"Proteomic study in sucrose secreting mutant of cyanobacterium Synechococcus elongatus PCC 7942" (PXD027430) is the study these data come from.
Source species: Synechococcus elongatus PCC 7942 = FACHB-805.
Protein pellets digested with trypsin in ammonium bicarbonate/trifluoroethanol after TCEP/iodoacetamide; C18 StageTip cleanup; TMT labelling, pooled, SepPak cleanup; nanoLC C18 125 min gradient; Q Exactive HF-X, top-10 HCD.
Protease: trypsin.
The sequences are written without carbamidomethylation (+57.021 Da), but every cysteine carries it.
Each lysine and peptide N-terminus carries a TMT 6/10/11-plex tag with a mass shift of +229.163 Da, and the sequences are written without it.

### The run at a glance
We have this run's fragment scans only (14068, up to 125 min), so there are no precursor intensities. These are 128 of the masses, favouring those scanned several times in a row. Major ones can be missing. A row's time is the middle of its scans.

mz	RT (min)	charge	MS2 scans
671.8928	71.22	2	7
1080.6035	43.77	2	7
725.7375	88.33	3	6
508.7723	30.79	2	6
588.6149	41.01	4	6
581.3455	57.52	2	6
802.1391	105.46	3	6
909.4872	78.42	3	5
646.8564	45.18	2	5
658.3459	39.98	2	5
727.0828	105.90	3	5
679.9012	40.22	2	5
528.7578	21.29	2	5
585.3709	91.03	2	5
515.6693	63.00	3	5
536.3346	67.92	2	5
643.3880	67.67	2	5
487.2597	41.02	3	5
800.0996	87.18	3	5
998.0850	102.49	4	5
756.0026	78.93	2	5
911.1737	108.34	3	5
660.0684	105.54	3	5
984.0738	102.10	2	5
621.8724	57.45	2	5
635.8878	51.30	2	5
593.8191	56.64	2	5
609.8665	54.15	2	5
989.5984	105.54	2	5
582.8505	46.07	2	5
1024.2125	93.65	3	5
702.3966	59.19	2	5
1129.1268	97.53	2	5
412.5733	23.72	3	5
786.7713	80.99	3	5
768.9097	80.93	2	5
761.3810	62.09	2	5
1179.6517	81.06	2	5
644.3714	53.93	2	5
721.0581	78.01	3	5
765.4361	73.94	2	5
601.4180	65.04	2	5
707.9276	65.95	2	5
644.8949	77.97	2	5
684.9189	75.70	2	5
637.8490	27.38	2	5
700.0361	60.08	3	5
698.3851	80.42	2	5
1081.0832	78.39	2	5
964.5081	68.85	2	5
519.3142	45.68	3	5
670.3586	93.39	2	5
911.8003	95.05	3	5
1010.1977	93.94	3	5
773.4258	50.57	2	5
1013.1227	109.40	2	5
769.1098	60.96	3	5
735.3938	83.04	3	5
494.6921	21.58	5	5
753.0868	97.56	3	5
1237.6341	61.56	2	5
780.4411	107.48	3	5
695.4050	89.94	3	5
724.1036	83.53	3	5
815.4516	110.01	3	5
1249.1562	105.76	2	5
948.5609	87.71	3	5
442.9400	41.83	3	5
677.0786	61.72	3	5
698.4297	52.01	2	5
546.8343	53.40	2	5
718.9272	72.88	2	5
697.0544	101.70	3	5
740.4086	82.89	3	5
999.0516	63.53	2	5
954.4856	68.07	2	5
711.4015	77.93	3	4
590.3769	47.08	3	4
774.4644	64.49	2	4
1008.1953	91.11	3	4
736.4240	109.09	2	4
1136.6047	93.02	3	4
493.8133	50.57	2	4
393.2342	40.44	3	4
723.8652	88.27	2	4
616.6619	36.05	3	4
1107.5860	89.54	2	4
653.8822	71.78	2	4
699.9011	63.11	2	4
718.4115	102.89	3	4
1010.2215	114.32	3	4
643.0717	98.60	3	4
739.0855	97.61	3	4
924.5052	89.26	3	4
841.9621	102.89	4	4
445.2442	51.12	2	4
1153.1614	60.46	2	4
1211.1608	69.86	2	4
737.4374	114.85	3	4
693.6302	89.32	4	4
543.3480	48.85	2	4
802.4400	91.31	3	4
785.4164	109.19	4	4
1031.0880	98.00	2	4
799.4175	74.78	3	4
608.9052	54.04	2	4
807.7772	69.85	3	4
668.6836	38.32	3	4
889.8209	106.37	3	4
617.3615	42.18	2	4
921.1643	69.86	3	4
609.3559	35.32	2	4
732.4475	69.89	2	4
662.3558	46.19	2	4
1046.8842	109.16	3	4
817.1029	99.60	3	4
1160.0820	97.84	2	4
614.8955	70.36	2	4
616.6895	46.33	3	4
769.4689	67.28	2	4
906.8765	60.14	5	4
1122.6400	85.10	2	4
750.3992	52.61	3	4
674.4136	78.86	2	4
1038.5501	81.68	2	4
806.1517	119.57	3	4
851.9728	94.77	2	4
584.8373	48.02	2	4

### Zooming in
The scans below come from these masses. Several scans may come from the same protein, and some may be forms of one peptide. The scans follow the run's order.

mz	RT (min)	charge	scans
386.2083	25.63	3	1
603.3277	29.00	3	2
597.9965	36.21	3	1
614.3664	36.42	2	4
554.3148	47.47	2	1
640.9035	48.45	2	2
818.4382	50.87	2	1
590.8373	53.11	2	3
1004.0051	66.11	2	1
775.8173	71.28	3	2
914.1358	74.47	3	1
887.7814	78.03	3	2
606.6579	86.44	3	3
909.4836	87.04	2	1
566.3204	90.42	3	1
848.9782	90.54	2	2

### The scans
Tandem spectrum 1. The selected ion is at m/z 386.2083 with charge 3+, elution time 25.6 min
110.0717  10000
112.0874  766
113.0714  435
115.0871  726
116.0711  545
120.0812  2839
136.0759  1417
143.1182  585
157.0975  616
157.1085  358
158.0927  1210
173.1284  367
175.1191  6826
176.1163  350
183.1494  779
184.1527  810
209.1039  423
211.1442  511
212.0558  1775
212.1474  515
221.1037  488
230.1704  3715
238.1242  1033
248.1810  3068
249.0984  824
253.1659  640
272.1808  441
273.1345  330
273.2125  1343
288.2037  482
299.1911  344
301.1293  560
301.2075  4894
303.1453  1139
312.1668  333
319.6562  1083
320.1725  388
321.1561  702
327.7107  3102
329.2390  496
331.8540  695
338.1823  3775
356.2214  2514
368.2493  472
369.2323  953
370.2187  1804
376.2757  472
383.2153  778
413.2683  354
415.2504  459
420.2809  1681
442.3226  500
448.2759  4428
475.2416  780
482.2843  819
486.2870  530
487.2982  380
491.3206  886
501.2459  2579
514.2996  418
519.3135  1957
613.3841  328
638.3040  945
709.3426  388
Identified fragments: 338.1823 (y2+), 501.2459 (y3+), 638.3040 (y4+), 319.6562 (y4++), 709.3426 (y5+), 301.2075 (b1+), 448.2759 (b2+), 519.3135 (b3+), 320.1725 (y2-H2O+), 321.1561 (y2-NH3+), 273.2125 (a1+), 420.2809 (a2+), 491.3206 (a3+), 209.1039 (internal AH), 273.1345 (internal HY-CO), 301.1293 (internal HY), 110.0717 (immonium H), 112.0874 (immonium R-NH3), 120.0812 (immonium F), 136.0759 (immonium Y), 230.1704 (intact tag)
Sequences that fit:
#1 AFAHYRY - confident

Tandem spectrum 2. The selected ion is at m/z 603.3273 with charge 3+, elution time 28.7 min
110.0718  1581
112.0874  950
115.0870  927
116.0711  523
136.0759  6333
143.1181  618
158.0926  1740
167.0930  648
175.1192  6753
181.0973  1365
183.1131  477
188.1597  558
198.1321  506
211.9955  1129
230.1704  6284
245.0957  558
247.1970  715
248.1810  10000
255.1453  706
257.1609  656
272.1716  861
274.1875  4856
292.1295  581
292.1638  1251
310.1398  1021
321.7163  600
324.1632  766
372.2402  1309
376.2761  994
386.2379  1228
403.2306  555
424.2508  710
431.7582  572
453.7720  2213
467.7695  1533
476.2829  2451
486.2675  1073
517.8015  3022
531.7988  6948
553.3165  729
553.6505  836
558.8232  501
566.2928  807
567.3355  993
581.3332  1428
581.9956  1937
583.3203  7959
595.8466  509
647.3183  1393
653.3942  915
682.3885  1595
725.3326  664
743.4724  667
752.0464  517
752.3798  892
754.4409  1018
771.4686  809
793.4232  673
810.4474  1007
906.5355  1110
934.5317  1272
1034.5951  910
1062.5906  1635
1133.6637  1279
Identified fragments: 175.1192 (y1+), 274.1875 (y2+), 403.2306 (y3+), 647.3183 (y5+), 324.1632 (y5++), 771.4686 (b6+), 386.2379 (b6++), 934.5317 (b7+), 467.7695 (b7++), 1062.5906 (b8+), 531.7988 (b8++), 581.3332 (b9++), 158.0926 (y1-NH3+), 257.1609 (y2-NH3+), 486.2675 (y4-CH4SO+), 583.3203 (y5-CH4SO+), 292.1638 (y5-CH4SO++), 682.3885 (y6-CH4SO+), 810.4474 (y7-CH4SO+), 653.3942 (b5-NH3+), 754.4409 (b6-NH3+), 743.4724 (a6+), 906.5355 (a7+), 1034.5951 (a8+), 581.9956 (p-CH4SO+++), 112.0874 (immonium R-NH3), 136.0759 (immonium Y), 230.1704 (intact tag)
Sequences that fit:
#1 RVGGATYQVPM(+15.99)EVR - confident

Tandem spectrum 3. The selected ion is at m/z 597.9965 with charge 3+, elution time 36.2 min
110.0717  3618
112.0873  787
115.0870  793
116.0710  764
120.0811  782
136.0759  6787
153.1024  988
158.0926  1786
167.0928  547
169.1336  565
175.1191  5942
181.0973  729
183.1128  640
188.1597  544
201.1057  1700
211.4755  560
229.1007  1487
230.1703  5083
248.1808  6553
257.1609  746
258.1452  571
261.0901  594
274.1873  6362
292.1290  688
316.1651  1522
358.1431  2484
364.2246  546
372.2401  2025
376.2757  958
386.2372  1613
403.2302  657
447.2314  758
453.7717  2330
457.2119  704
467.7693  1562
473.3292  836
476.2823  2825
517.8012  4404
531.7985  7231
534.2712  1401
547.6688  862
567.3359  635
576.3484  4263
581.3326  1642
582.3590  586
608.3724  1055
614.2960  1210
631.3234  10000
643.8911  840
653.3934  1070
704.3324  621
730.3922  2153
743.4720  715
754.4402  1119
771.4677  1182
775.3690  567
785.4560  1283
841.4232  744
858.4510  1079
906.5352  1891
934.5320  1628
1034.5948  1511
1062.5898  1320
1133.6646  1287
Compared with scan 2, the neutral mass is about 15.99 Da lighter. Shared peaks include scan 2's b7+, b7++, b8+, b8++, b9++, y1+, y2+ and y3+. Moved by the same mass, divided by the ion's charge: scan 2's y5+ to 631.3234, y5++ to 316.1651.
Identified fragments: 175.1191 (y1+), 274.1873 (y2+), 403.2302 (y3+), 534.2712 (y4+), 631.3234 (y5+), 316.1651 (y5++), 730.3922 (y6+), 858.4510 (y7+), 771.4677 (b6+), 386.2372 (b6++), 934.5320 (b7+), 467.7693 (b7++), 1062.5898 (b8+), 531.7985 (b8++), 581.3326 (b9++), 158.0926 (y1-NH3+), 257.1609 (y2-NH3+), 614.2960 (y5-NH3+), 841.4232 (y7-NH3+), 582.3590 (b4-NH3+), 653.3934 (b5-NH3+), 754.4402 (b6-NH3+), 743.4720 (a6+), 906.5352 (a7+), 1034.5948 (a8+), 201.1057 (internal PM-CO), 229.1007 (internal PM), 261.0901 (internal ME), 292.1290 (internal YQ), 358.1431 (internal PME), 457.2119 (internal VPME), 112.0873 (immonium R-NH3), 136.0759 (immonium Y), 230.1703 (intact tag)
Sequences that fit:
#1 RVGGATYQVPMEVR - confident

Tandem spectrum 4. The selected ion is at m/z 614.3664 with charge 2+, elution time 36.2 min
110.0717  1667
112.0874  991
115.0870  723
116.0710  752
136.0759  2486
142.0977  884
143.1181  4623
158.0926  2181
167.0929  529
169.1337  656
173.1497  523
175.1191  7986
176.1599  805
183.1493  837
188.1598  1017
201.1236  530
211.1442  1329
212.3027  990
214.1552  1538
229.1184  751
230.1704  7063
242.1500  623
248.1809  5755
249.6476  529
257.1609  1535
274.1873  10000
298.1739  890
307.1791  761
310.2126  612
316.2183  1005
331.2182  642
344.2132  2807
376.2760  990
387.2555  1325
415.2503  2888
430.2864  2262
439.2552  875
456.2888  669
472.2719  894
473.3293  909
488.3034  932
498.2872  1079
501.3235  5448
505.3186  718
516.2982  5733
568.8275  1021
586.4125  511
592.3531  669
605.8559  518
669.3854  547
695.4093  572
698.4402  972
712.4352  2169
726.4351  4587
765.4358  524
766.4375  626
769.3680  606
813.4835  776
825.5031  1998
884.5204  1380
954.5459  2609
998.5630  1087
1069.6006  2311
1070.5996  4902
Identified fragments: 175.1191 (y1+), 274.1873 (y2+), 712.4352 (y6+), 813.4835 (y7+), 884.5204 (y8+), 344.2132 (b1+), 415.2503 (b2+), 516.2982 (b3+), 726.4351 (b5+), 825.5031 (b6+), 954.5459 (b7+), 158.0926 (y1-NH3+), 257.1609 (y2-NH3+), 695.4093 (y6-NH3+), 498.2872 (b3-H2O+), 316.2183 (a1+), 387.2555 (a2+), 488.3034 (a3+), 698.4402 (a5+), 605.8559 (p-NH3++), 183.1493 (internal PL-CO), 201.1236 (internal VE-CO), 211.1442 (internal PL), 229.1184 (internal VE), 310.2126 (internal PLV), 439.2552 (internal PLVE), 112.0874 (immonium R-NH3), 230.1704 (intact tag)
Sequences that fit:
#1 NATPLVEVR - confident

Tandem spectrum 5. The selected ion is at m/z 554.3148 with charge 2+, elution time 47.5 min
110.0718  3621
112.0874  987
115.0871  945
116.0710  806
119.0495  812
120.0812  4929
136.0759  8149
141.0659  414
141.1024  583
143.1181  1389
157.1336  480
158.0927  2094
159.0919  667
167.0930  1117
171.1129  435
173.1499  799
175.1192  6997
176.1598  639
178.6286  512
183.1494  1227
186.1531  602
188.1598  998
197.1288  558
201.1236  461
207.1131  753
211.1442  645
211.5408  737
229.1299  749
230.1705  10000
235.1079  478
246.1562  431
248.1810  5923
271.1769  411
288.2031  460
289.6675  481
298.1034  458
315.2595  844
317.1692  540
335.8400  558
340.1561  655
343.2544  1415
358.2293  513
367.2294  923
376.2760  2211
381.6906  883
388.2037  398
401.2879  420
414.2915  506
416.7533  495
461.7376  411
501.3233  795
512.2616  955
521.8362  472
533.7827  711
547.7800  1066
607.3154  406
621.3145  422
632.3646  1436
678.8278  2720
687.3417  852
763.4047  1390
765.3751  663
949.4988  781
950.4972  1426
Identified fragments: 175.1192 (y1+), 246.1562 (y2+), 765.3751 (y7+), 343.2544 (b1+), 414.2915 (b2+), 501.3233 (b3+), 632.3646 (b4+), 763.4047 (b5+), 158.0927 (y1-NH3+), 229.1299 (y2-NH3+), 315.2595 (a1+), 112.0874 (immonium R-NH3), 230.1705 (intact tag)
Sequences that fit:
#1 LASMMVAR - confident

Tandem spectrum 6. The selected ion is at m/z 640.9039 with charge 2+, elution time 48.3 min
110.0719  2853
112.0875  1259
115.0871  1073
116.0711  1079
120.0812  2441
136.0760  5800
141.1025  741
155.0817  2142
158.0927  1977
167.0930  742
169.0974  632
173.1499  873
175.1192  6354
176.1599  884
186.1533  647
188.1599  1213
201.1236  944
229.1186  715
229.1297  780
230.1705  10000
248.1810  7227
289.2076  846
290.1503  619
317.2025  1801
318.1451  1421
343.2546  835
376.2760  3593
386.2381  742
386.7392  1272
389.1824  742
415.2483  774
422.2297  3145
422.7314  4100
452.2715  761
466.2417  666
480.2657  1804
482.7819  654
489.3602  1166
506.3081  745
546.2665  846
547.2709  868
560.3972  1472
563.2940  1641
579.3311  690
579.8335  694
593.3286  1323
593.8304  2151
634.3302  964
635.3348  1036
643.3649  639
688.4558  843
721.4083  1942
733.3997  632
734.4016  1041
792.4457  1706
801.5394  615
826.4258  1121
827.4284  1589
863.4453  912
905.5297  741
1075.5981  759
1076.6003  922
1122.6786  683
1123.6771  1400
Identified fragments: 376.2760 (y1+), 489.3602 (y2+), 560.3972 (y3+), 688.4558 (y4+), 801.5394 (y5+), 317.2025 (b1+), 480.2657 (b2+), 721.4083 (b4+), 792.4457 (b5+), 905.5297 (b6+), 289.2076 (a1+), 452.2715 (a2+), 136.0760 (immonium Y), 230.1705 (intact tag)
Sequences that fit:
#1 SYLQAIK - confident
Another precursor seems to contribute: LGRDGDLVEVAPGYAR (3+, m/z 639.69): 175.1192 (y1+), 466.2417 (y4+), 563.2940 (y5+), 634.3302 (y6+), 733.3997 (y7+)

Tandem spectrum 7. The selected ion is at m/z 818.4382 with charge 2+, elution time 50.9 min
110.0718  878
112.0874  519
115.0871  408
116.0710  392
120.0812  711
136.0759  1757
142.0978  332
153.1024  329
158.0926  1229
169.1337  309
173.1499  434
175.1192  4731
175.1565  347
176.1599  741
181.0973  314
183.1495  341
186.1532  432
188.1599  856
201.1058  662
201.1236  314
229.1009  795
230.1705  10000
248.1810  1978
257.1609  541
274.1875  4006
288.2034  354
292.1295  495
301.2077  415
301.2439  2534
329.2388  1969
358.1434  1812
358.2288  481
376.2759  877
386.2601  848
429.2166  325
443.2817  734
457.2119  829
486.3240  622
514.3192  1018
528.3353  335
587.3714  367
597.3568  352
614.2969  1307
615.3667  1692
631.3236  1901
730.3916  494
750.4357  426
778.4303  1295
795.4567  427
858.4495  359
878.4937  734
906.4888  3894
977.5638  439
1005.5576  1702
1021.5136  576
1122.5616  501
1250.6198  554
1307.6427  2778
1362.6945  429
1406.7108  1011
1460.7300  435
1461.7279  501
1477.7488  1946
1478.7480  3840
Against scan 3, this peptide measures about 156.11 Da lighter. The peaks in common include scan 3's y1+, y2+, y5+, y6+ and y7+. Shifted by that mass: scan 3's b6+ to 615.3667 (b5+ here), b7+ to 778.4303 (b6+ here), b8+ to 906.4888 (b7+ here).
Identified fragments: 175.1192 (y1+), 274.1875 (y2+), 631.3236 (y5+), 730.3916 (y6+), 858.4495 (y7+), 1021.5136 (y8+), 1122.5616 (y9+), 1250.6198 (y11+), 1307.6427 (y12+), 329.2388 (b1+), 386.2601 (b2+), 443.2817 (b3+), 514.3192 (b4+), 615.3667 (b5+), 778.4303 (b6+), 906.4888 (b7+), 1005.5576 (b8+), 1362.6945 (b11+), 158.0926 (y1-NH3+), 257.1609 (y2-NH3+), 614.2969 (y5-NH3+), 597.3568 (b5-H2O+), 301.2439 (a1+), 486.3240 (a4+), 587.3714 (a5+), 750.4357 (a6+), 878.4937 (a7+), 977.5638 (a8+), 201.1058 (internal PM-CO), 229.1009 (internal PM), 292.1295 (internal YQ), 358.1434 (internal PME), 457.2119 (internal VPME), 112.0874 (immonium R-NH3), 136.0759 (immonium Y), 230.1705 (intact tag)
Sequences that fit:
#1 VGGATYQVPMEVR - confident

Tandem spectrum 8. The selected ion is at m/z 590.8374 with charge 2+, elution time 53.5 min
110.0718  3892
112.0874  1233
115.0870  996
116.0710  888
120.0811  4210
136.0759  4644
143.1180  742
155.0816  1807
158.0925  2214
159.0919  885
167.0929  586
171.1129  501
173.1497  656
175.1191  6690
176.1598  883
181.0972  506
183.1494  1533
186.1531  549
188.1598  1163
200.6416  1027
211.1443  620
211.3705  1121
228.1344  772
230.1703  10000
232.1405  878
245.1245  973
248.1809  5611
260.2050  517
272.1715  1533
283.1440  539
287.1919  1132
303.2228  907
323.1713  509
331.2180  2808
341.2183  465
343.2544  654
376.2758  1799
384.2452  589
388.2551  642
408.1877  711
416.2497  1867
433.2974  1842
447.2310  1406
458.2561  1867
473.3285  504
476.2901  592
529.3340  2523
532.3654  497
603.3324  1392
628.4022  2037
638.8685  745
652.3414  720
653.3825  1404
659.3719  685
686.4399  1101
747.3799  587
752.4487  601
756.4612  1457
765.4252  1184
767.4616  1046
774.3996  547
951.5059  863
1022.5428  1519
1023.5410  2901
Identified fragments: 175.1191 (y1+), 652.3414 (y5+), 765.4252 (y6+), 416.2497 (b1+), 529.3340 (b2+), 628.4022 (b3+), 756.4612 (b4+), 158.0925 (y1-NH3+), 245.1245 (y2-NH3+), 408.1877 (y3-NH3+), 388.2551 (a1+), 341.2183 (internal LVQ), 112.0874 (immonium R-NH3), 136.0759 (immonium Y), 159.0919 (immonium W), 230.1703 (intact tag)
Sequences that fit:
#1 WLVQYSR - confident

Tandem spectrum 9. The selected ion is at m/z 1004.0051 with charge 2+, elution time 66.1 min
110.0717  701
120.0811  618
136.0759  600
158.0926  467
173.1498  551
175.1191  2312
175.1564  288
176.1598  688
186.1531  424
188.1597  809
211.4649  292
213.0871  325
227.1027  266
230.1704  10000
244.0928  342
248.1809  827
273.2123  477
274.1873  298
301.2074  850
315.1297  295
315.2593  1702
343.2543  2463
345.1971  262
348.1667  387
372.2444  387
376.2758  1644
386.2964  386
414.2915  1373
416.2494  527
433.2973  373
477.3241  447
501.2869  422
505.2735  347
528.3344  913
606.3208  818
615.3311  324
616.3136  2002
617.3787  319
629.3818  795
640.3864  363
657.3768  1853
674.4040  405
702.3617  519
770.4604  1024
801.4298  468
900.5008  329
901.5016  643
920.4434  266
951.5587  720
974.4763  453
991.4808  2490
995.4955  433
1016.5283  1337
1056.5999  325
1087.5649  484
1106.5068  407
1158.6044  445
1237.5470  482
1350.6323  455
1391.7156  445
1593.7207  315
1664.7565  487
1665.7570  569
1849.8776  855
Identified fragments: 175.1191 (y1+), 274.1873 (y2+), 505.2735 (y5+), 606.3208 (y6+), 920.4434 (y9+), 991.4808 (y10+), 1106.5068 (y11+), 1237.5470 (y12+), 1350.6323 (y13+), 1593.7207 (y15+), 1664.7565 (y16+), 343.2543 (b1+), 414.2915 (b2+), 528.3344 (b3+), 657.3768 (b4+), 770.4604 (b5+), 901.5016 (b6+), 1016.5283 (b7+), 1087.5649 (b8+), 1158.6044 (b9+), 158.0926 (y1-NH3+), 315.2593 (a1+), 386.2964 (a2+), 629.3818 (a4+), 995.4955 (p-NH3++), 244.0928 (internal NE), 315.1297 (internal ANE), 230.1704 (intact tag), 1665.7570 (y16+ 13C)
Sequences that fit:
#1 LANELMDAANETGSSVR - confident

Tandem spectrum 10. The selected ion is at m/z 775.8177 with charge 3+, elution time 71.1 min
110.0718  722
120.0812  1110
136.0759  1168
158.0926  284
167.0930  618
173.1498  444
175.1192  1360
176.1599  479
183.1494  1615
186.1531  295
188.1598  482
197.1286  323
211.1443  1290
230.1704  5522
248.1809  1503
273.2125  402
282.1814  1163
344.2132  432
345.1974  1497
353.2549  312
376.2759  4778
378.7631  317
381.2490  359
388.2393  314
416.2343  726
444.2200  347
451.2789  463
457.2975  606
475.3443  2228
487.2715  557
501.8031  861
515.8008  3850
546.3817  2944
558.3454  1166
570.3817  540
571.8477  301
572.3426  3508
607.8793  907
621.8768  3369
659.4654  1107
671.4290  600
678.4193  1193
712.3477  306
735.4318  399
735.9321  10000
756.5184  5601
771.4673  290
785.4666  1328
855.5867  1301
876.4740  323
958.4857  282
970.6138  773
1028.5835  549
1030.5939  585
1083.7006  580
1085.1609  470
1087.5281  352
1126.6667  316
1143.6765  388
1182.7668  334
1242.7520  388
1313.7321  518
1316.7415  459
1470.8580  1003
Identified fragments: 376.2759 (y1+), 475.3443 (y2+), 546.3817 (y3+), 659.4654 (y4+), 756.5184 (y5+), 378.7631 (y5++), 855.5867 (y6+), 970.6138 (y7+), 1083.7006 (y8+), 1182.7668 (y9+), 345.1974 (b1+), 416.2343 (b2+), 487.2715 (b3+), 451.2789 (b5++), 1030.5939 (b6+), 515.8008 (b6++), 1143.6765 (b7+), 572.3426 (b7++), 1242.7520 (b8+), 621.8768 (b8++), 678.4193 (b9++), 1470.8580 (b10+), 735.9321 (b10++), 785.4666 (b11++), 388.2393 (a2+), 183.1494 (internal PL-CO), 197.1286 (internal VP), 211.1443 (internal PL), 282.1814 (internal PLA), 381.2490 (internal VPLA), 230.1704 (intact tag)
Sequences that fit:
#1 DAAGKEIVIDVPLAVK - confident

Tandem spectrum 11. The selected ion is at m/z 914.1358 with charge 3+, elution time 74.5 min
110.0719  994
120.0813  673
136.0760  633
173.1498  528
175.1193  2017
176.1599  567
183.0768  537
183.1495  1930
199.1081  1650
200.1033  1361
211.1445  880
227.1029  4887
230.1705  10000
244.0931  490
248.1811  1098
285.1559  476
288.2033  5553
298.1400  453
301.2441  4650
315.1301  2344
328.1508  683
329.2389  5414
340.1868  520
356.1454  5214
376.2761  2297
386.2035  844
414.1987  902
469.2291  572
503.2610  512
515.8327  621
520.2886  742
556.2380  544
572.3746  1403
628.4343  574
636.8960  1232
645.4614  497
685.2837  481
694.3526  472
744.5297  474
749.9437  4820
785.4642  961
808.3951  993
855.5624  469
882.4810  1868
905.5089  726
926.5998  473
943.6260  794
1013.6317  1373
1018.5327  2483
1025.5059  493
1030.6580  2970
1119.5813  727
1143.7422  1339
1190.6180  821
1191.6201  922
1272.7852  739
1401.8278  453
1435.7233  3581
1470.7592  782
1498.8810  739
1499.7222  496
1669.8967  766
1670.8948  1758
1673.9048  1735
Identified fragments: nothing assigned
Sequences that fit: none found

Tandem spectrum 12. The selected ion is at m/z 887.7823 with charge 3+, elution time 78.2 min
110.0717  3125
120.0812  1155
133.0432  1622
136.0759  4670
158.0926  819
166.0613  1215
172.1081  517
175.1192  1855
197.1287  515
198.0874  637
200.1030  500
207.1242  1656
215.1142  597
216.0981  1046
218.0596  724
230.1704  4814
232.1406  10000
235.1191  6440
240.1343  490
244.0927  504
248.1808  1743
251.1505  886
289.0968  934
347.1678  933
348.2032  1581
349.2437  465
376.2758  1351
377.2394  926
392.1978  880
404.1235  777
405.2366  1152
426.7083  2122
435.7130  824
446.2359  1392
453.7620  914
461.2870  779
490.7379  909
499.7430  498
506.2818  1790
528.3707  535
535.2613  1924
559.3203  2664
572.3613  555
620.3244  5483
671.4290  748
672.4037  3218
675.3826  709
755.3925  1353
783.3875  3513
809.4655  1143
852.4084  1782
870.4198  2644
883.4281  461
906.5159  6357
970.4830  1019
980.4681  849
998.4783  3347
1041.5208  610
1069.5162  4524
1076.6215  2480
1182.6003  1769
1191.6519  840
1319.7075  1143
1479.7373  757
Identified fragments: 175.1192 (y1+), 232.1406 (y2+), 347.1678 (y3+), 446.2359 (y4+), 559.3203 (y5+), 672.4037 (y6+), 809.4655 (y7+), 405.2366 (y7++), 906.5159 (y8+), 453.7620 (y8++), 1076.6215 (y10+), 1191.6519 (y11+), 1319.7075 (y13+), 1479.7373 (y14+), 377.2394 (b1+), 506.2818 (b2+), 620.3244 (b3+), 783.3875 (b4+), 870.4198 (b5+), 998.4783 (b6+), 1069.5162 (b7+), 1182.6003 (b8+), 158.0926 (y1-NH3+), 215.1142 (y2-NH3+), 852.4084 (b5-H2O+), 980.4681 (b6-H2O+), 349.2437 (a1+), 755.3925 (a4+), 970.4830 (a6+), 1041.5208 (a7+), 172.1081 (internal QA-CO), 198.0874 (internal SQ-H2O), 200.1030 (internal QA), 207.1242 (internal PH-CO), 216.0981 (internal SQ), 218.0596 (internal CG), 235.1191 (internal PH), 244.0927 (internal EN), 251.1505 (internal HL), 289.0968 (internal CGA), 348.2032 (internal LPH), 404.1235 (internal CGAD), 461.2870 (internal LPHL), 675.3826 (internal PHLIVD), 110.0717 (immonium H), 120.0812 (immonium F), 133.0432 (immonium C(cam)), 136.0759 (immonium Y), 230.1704 (intact tag)
Sequences that fit:
#1 FENYSQALCGADGLPHLIVDGR - confident

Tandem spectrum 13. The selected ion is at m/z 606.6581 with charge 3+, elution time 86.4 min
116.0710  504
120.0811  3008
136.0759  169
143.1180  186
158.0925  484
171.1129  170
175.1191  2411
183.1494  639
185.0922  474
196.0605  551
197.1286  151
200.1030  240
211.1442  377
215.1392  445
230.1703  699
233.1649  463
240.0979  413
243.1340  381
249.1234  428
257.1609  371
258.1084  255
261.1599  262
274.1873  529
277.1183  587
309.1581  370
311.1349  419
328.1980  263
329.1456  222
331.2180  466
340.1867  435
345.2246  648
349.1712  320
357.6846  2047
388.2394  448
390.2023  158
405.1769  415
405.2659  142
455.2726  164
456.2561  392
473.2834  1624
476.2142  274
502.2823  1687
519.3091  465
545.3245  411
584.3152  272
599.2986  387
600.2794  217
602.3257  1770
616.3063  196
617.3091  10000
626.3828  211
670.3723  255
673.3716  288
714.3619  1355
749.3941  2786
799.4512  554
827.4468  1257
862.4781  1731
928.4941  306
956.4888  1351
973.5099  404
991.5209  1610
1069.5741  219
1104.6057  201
Identified fragments: 175.1191 (y1+), 274.1873 (y2+), 345.2246 (y3+), 473.2834 (y4+), 602.3257 (y5+), 749.3941 (y6+), 862.4781 (y7+), 991.5209 (y8+), 1104.6057 (y9+), 331.2180 (b1+), 388.2394 (b2+), 502.2823 (b3+), 617.3091 (b4+), 714.3619 (b5+), 827.4468 (b6+), 956.4888 (b7+), 1069.5741 (b8+), 158.0925 (y1-NH3+), 257.1609 (y2-NH3+), 328.1980 (y3-NH3+), 455.2726 (y4-H2O+), 456.2561 (y4-NH3+), 584.3152 (y5-H2O+), 973.5099 (y8-H2O+), 599.2986 (b4-H2O+), 600.2794 (b4-NH3+), 799.4512 (a6+), 928.4941 (a7+), 143.1180 (internal AV-CO), 171.1129 (internal AV), 183.1494 (internal PL-CO), 200.1030 (internal QA), 211.1442 (internal PL), 215.1392 (internal LE-CO), 233.1649 (internal LF-CO), 240.0979 (internal EQ-H2O), 243.1340 (internal LE), 249.1234 (internal FE-CO), 258.1084 (internal EQ), 261.1599 (internal LF), 277.1183 (internal FE), 311.1349 (internal EQA-H2O), 329.1456 (internal EQA), 340.1867 (internal PLE), 390.2023 (internal ELF), 405.1769 (internal FEQ), 476.2142 (internal FEQA), 120.0811 (immonium F), 230.1703 (intact tag)
Sequences that fit:
#1 TGNDPLELFEQAVR - confident

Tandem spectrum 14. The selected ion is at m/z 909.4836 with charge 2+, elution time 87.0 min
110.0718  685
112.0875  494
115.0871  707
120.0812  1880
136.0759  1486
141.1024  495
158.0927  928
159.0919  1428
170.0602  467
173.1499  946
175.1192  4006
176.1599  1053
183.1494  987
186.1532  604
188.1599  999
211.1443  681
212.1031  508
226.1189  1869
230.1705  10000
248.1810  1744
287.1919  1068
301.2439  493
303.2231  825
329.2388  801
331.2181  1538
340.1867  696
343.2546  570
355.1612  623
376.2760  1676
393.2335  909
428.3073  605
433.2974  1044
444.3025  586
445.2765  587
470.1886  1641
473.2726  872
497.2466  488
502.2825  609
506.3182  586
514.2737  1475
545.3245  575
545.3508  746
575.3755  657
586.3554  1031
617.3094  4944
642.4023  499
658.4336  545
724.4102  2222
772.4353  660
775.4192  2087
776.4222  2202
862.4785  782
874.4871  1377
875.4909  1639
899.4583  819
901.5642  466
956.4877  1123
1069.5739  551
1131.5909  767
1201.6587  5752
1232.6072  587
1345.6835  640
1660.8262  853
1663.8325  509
Same neutral mass as scan 13, in a different charge state. Recurring here: that scan's b1+, b3+, b4+, b7+, b8+, y1+ and y7+.
Identified fragments: 175.1192 (y1+), 862.4785 (y7+), 1201.6587 (y10+), 331.2181 (b1+), 502.2825 (b3+), 617.3094 (b4+), 956.4877 (b7+), 1069.5739 (b8+), 1345.6835 (b10+), 158.0927 (y1-NH3+), 303.2231 (a1+), 340.1867 (internal PLE), 112.0875 (immonium R-NH3), 120.0812 (immonium F), 230.1705 (intact tag)
Sequences that fit:
#1 TGNDPLELFEQAVR - confident
Another precursor seems to contribute: YIGPDVPQEDLIWQDPIPAGNR (3+, m/z 908.14): 506.3182 (b2+), 514.2737 (y5+), 724.4102 (y7+), 775.4192 (b5+), 874.4871 (b6+)

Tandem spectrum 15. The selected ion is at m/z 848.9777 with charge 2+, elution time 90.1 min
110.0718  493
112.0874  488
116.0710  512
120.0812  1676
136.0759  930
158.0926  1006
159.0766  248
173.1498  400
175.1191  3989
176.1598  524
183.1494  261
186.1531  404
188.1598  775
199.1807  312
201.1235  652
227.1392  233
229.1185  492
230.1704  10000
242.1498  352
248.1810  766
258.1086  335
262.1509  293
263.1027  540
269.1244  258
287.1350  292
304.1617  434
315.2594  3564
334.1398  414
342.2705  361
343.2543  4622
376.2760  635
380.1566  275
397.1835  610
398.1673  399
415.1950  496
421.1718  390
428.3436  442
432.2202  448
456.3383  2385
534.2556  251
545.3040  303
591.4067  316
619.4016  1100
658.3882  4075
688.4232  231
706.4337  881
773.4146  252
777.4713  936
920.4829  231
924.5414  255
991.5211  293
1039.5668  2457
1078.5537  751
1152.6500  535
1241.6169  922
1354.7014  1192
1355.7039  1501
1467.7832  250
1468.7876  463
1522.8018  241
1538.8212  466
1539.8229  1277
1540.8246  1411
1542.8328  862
Identified fragments: 175.1191 (y1+), 304.1617 (y2+), 432.2202 (y3+), 545.3040 (y4+), 658.3882 (y5+), 773.4146 (y6+), 920.4829 (y7+), 991.5211 (y8+), 1078.5537 (y9+), 1241.6169 (y10+), 1354.7014 (y11+), 343.2543 (b1+), 456.3383 (b2+), 619.4016 (b3+), 706.4337 (b4+), 777.4713 (b5+), 924.5414 (b6+), 1039.5668 (b7+), 1152.6500 (b8+), 158.0926 (y1-NH3+), 287.1350 (y2-NH3+), 415.1950 (y3-NH3+), 688.4232 (b4-H2O+), 315.2594 (a1+), 428.3436 (a2+), 591.4067 (a3+), 159.0766 (internal SA), 201.1235 (internal DL-CO), 229.1185 (internal DL), 242.1498 (internal IQ), 258.1086 (internal QE), 263.1027 (internal FD), 334.1398 (internal AFD), 421.1718 (internal SAFD), 112.0874 (immonium R-NH3), 120.0812 (immonium F), 136.0759 (immonium Y), 230.1704 (intact tag), 1355.7039 (y11+ 13C)
Sequences that fit:
#1 ILYSAFDLIQER - confident

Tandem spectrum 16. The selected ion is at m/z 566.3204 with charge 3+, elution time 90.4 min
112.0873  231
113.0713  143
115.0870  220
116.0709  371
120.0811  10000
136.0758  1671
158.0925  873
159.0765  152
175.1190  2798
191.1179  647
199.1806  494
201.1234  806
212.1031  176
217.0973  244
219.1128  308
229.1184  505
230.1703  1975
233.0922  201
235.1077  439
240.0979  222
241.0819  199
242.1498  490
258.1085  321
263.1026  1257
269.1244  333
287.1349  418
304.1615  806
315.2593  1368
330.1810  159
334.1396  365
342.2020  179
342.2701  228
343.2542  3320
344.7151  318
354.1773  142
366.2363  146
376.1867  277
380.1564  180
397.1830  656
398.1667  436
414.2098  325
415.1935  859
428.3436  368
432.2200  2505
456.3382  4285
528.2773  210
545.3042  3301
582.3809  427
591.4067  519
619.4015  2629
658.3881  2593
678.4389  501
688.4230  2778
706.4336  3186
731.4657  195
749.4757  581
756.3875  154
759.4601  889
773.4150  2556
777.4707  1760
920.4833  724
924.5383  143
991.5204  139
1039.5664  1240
Same neutral mass as scan 15, in a different charge state and at about the same time. The peaks in common include that scan's y1+, y2+, y3+, y4+, y5+, y6+, y7+ and y8+.
Identified fragments: 175.1190 (y1+), 304.1615 (y2+), 432.2200 (y3+), 545.3042 (y4+), 658.3881 (y5+), 773.4150 (y6+), 920.4833 (y7+), 991.5204 (y8+), 343.2542 (b1+), 456.3382 (b2+), 619.4015 (b3+), 706.4336 (b4+), 777.4707 (b5+), 924.5383 (b6+), 1039.5664 (b7+), 158.0925 (y1-NH3+), 287.1349 (y2-NH3+), 414.2098 (y3-H2O+), 415.1935 (y3-NH3+), 528.2773 (y4-NH3+), 756.3875 (y6-NH3+), 688.4230 (b4-H2O+), 759.4601 (b5-H2O+), 315.2593 (a1+), 428.3436 (a2+), 591.4067 (a3+), 678.4389 (a4+), 749.4757 (a5+), 159.0765 (internal SA), 191.1179 (internal AF-CO), 201.1234 (internal DL-CO), 219.1128 (internal AF), 229.1184 (internal DL), 235.1077 (internal FD-CO), 240.0979 (internal QE-H2O), 242.1498 (internal IQ), 258.1085 (internal QE), 263.1026 (internal FD), 334.1396 (internal AFD), 342.2020 (internal DLI), 376.1867 (internal FDL), 112.0873 (immonium R-NH3), 120.0811 (immonium F), 136.0758 (immonium Y), 230.1703 (intact tag)
Sequences that fit:
#1 ILYSAFDLIQER - confident

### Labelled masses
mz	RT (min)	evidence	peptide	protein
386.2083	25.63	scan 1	AFAHYRY	rpsG
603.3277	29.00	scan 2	RVGGATYQVPM(+15.99)EVR	rpsG
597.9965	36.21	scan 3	RVGGATYQVPMEVR	rpsG
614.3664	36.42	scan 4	NATPLVEVR	rpsG
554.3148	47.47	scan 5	LASMMVAR	rpsG
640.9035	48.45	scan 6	SYLQAIK	psaF
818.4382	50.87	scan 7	VGGATYQVPMEVR	rpsG
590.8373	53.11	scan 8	WLVQYSR	rpsG
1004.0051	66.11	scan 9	LANELMDAANETGSSVR	rpsG
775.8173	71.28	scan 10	DAAGKEIVIDVPLAVK	psaF
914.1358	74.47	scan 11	unassigned	-
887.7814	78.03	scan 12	FENYSQALCGADGLPHLIVDGR	psaF
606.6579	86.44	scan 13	TGNDPLELFEQAVR	rpsG
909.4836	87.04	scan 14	TGNDPLELFEQAVR	rpsG
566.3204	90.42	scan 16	ILYSAFDLIQER	rpsG
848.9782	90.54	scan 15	ILYSAFDLIQER	rpsG

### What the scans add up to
- Scans 1, 2, 3, 4, 5, 7, 8, 9, 13, 14, 15 and 16: 9 peptides of Small ribosomal subunit protein uS7 (rpsG, Q31PV3). These scans cover residues 22-29, 42-76, 79-92, 103-109, 120-136 and 150-156 of its 156 residues.
- Scans 6, 10 and 12: 3 peptides of Photosystem I reaction center subunit III (psaF, P31083). These scans cover residues 53-74, 101-107 and 111-126 of its 159 residues.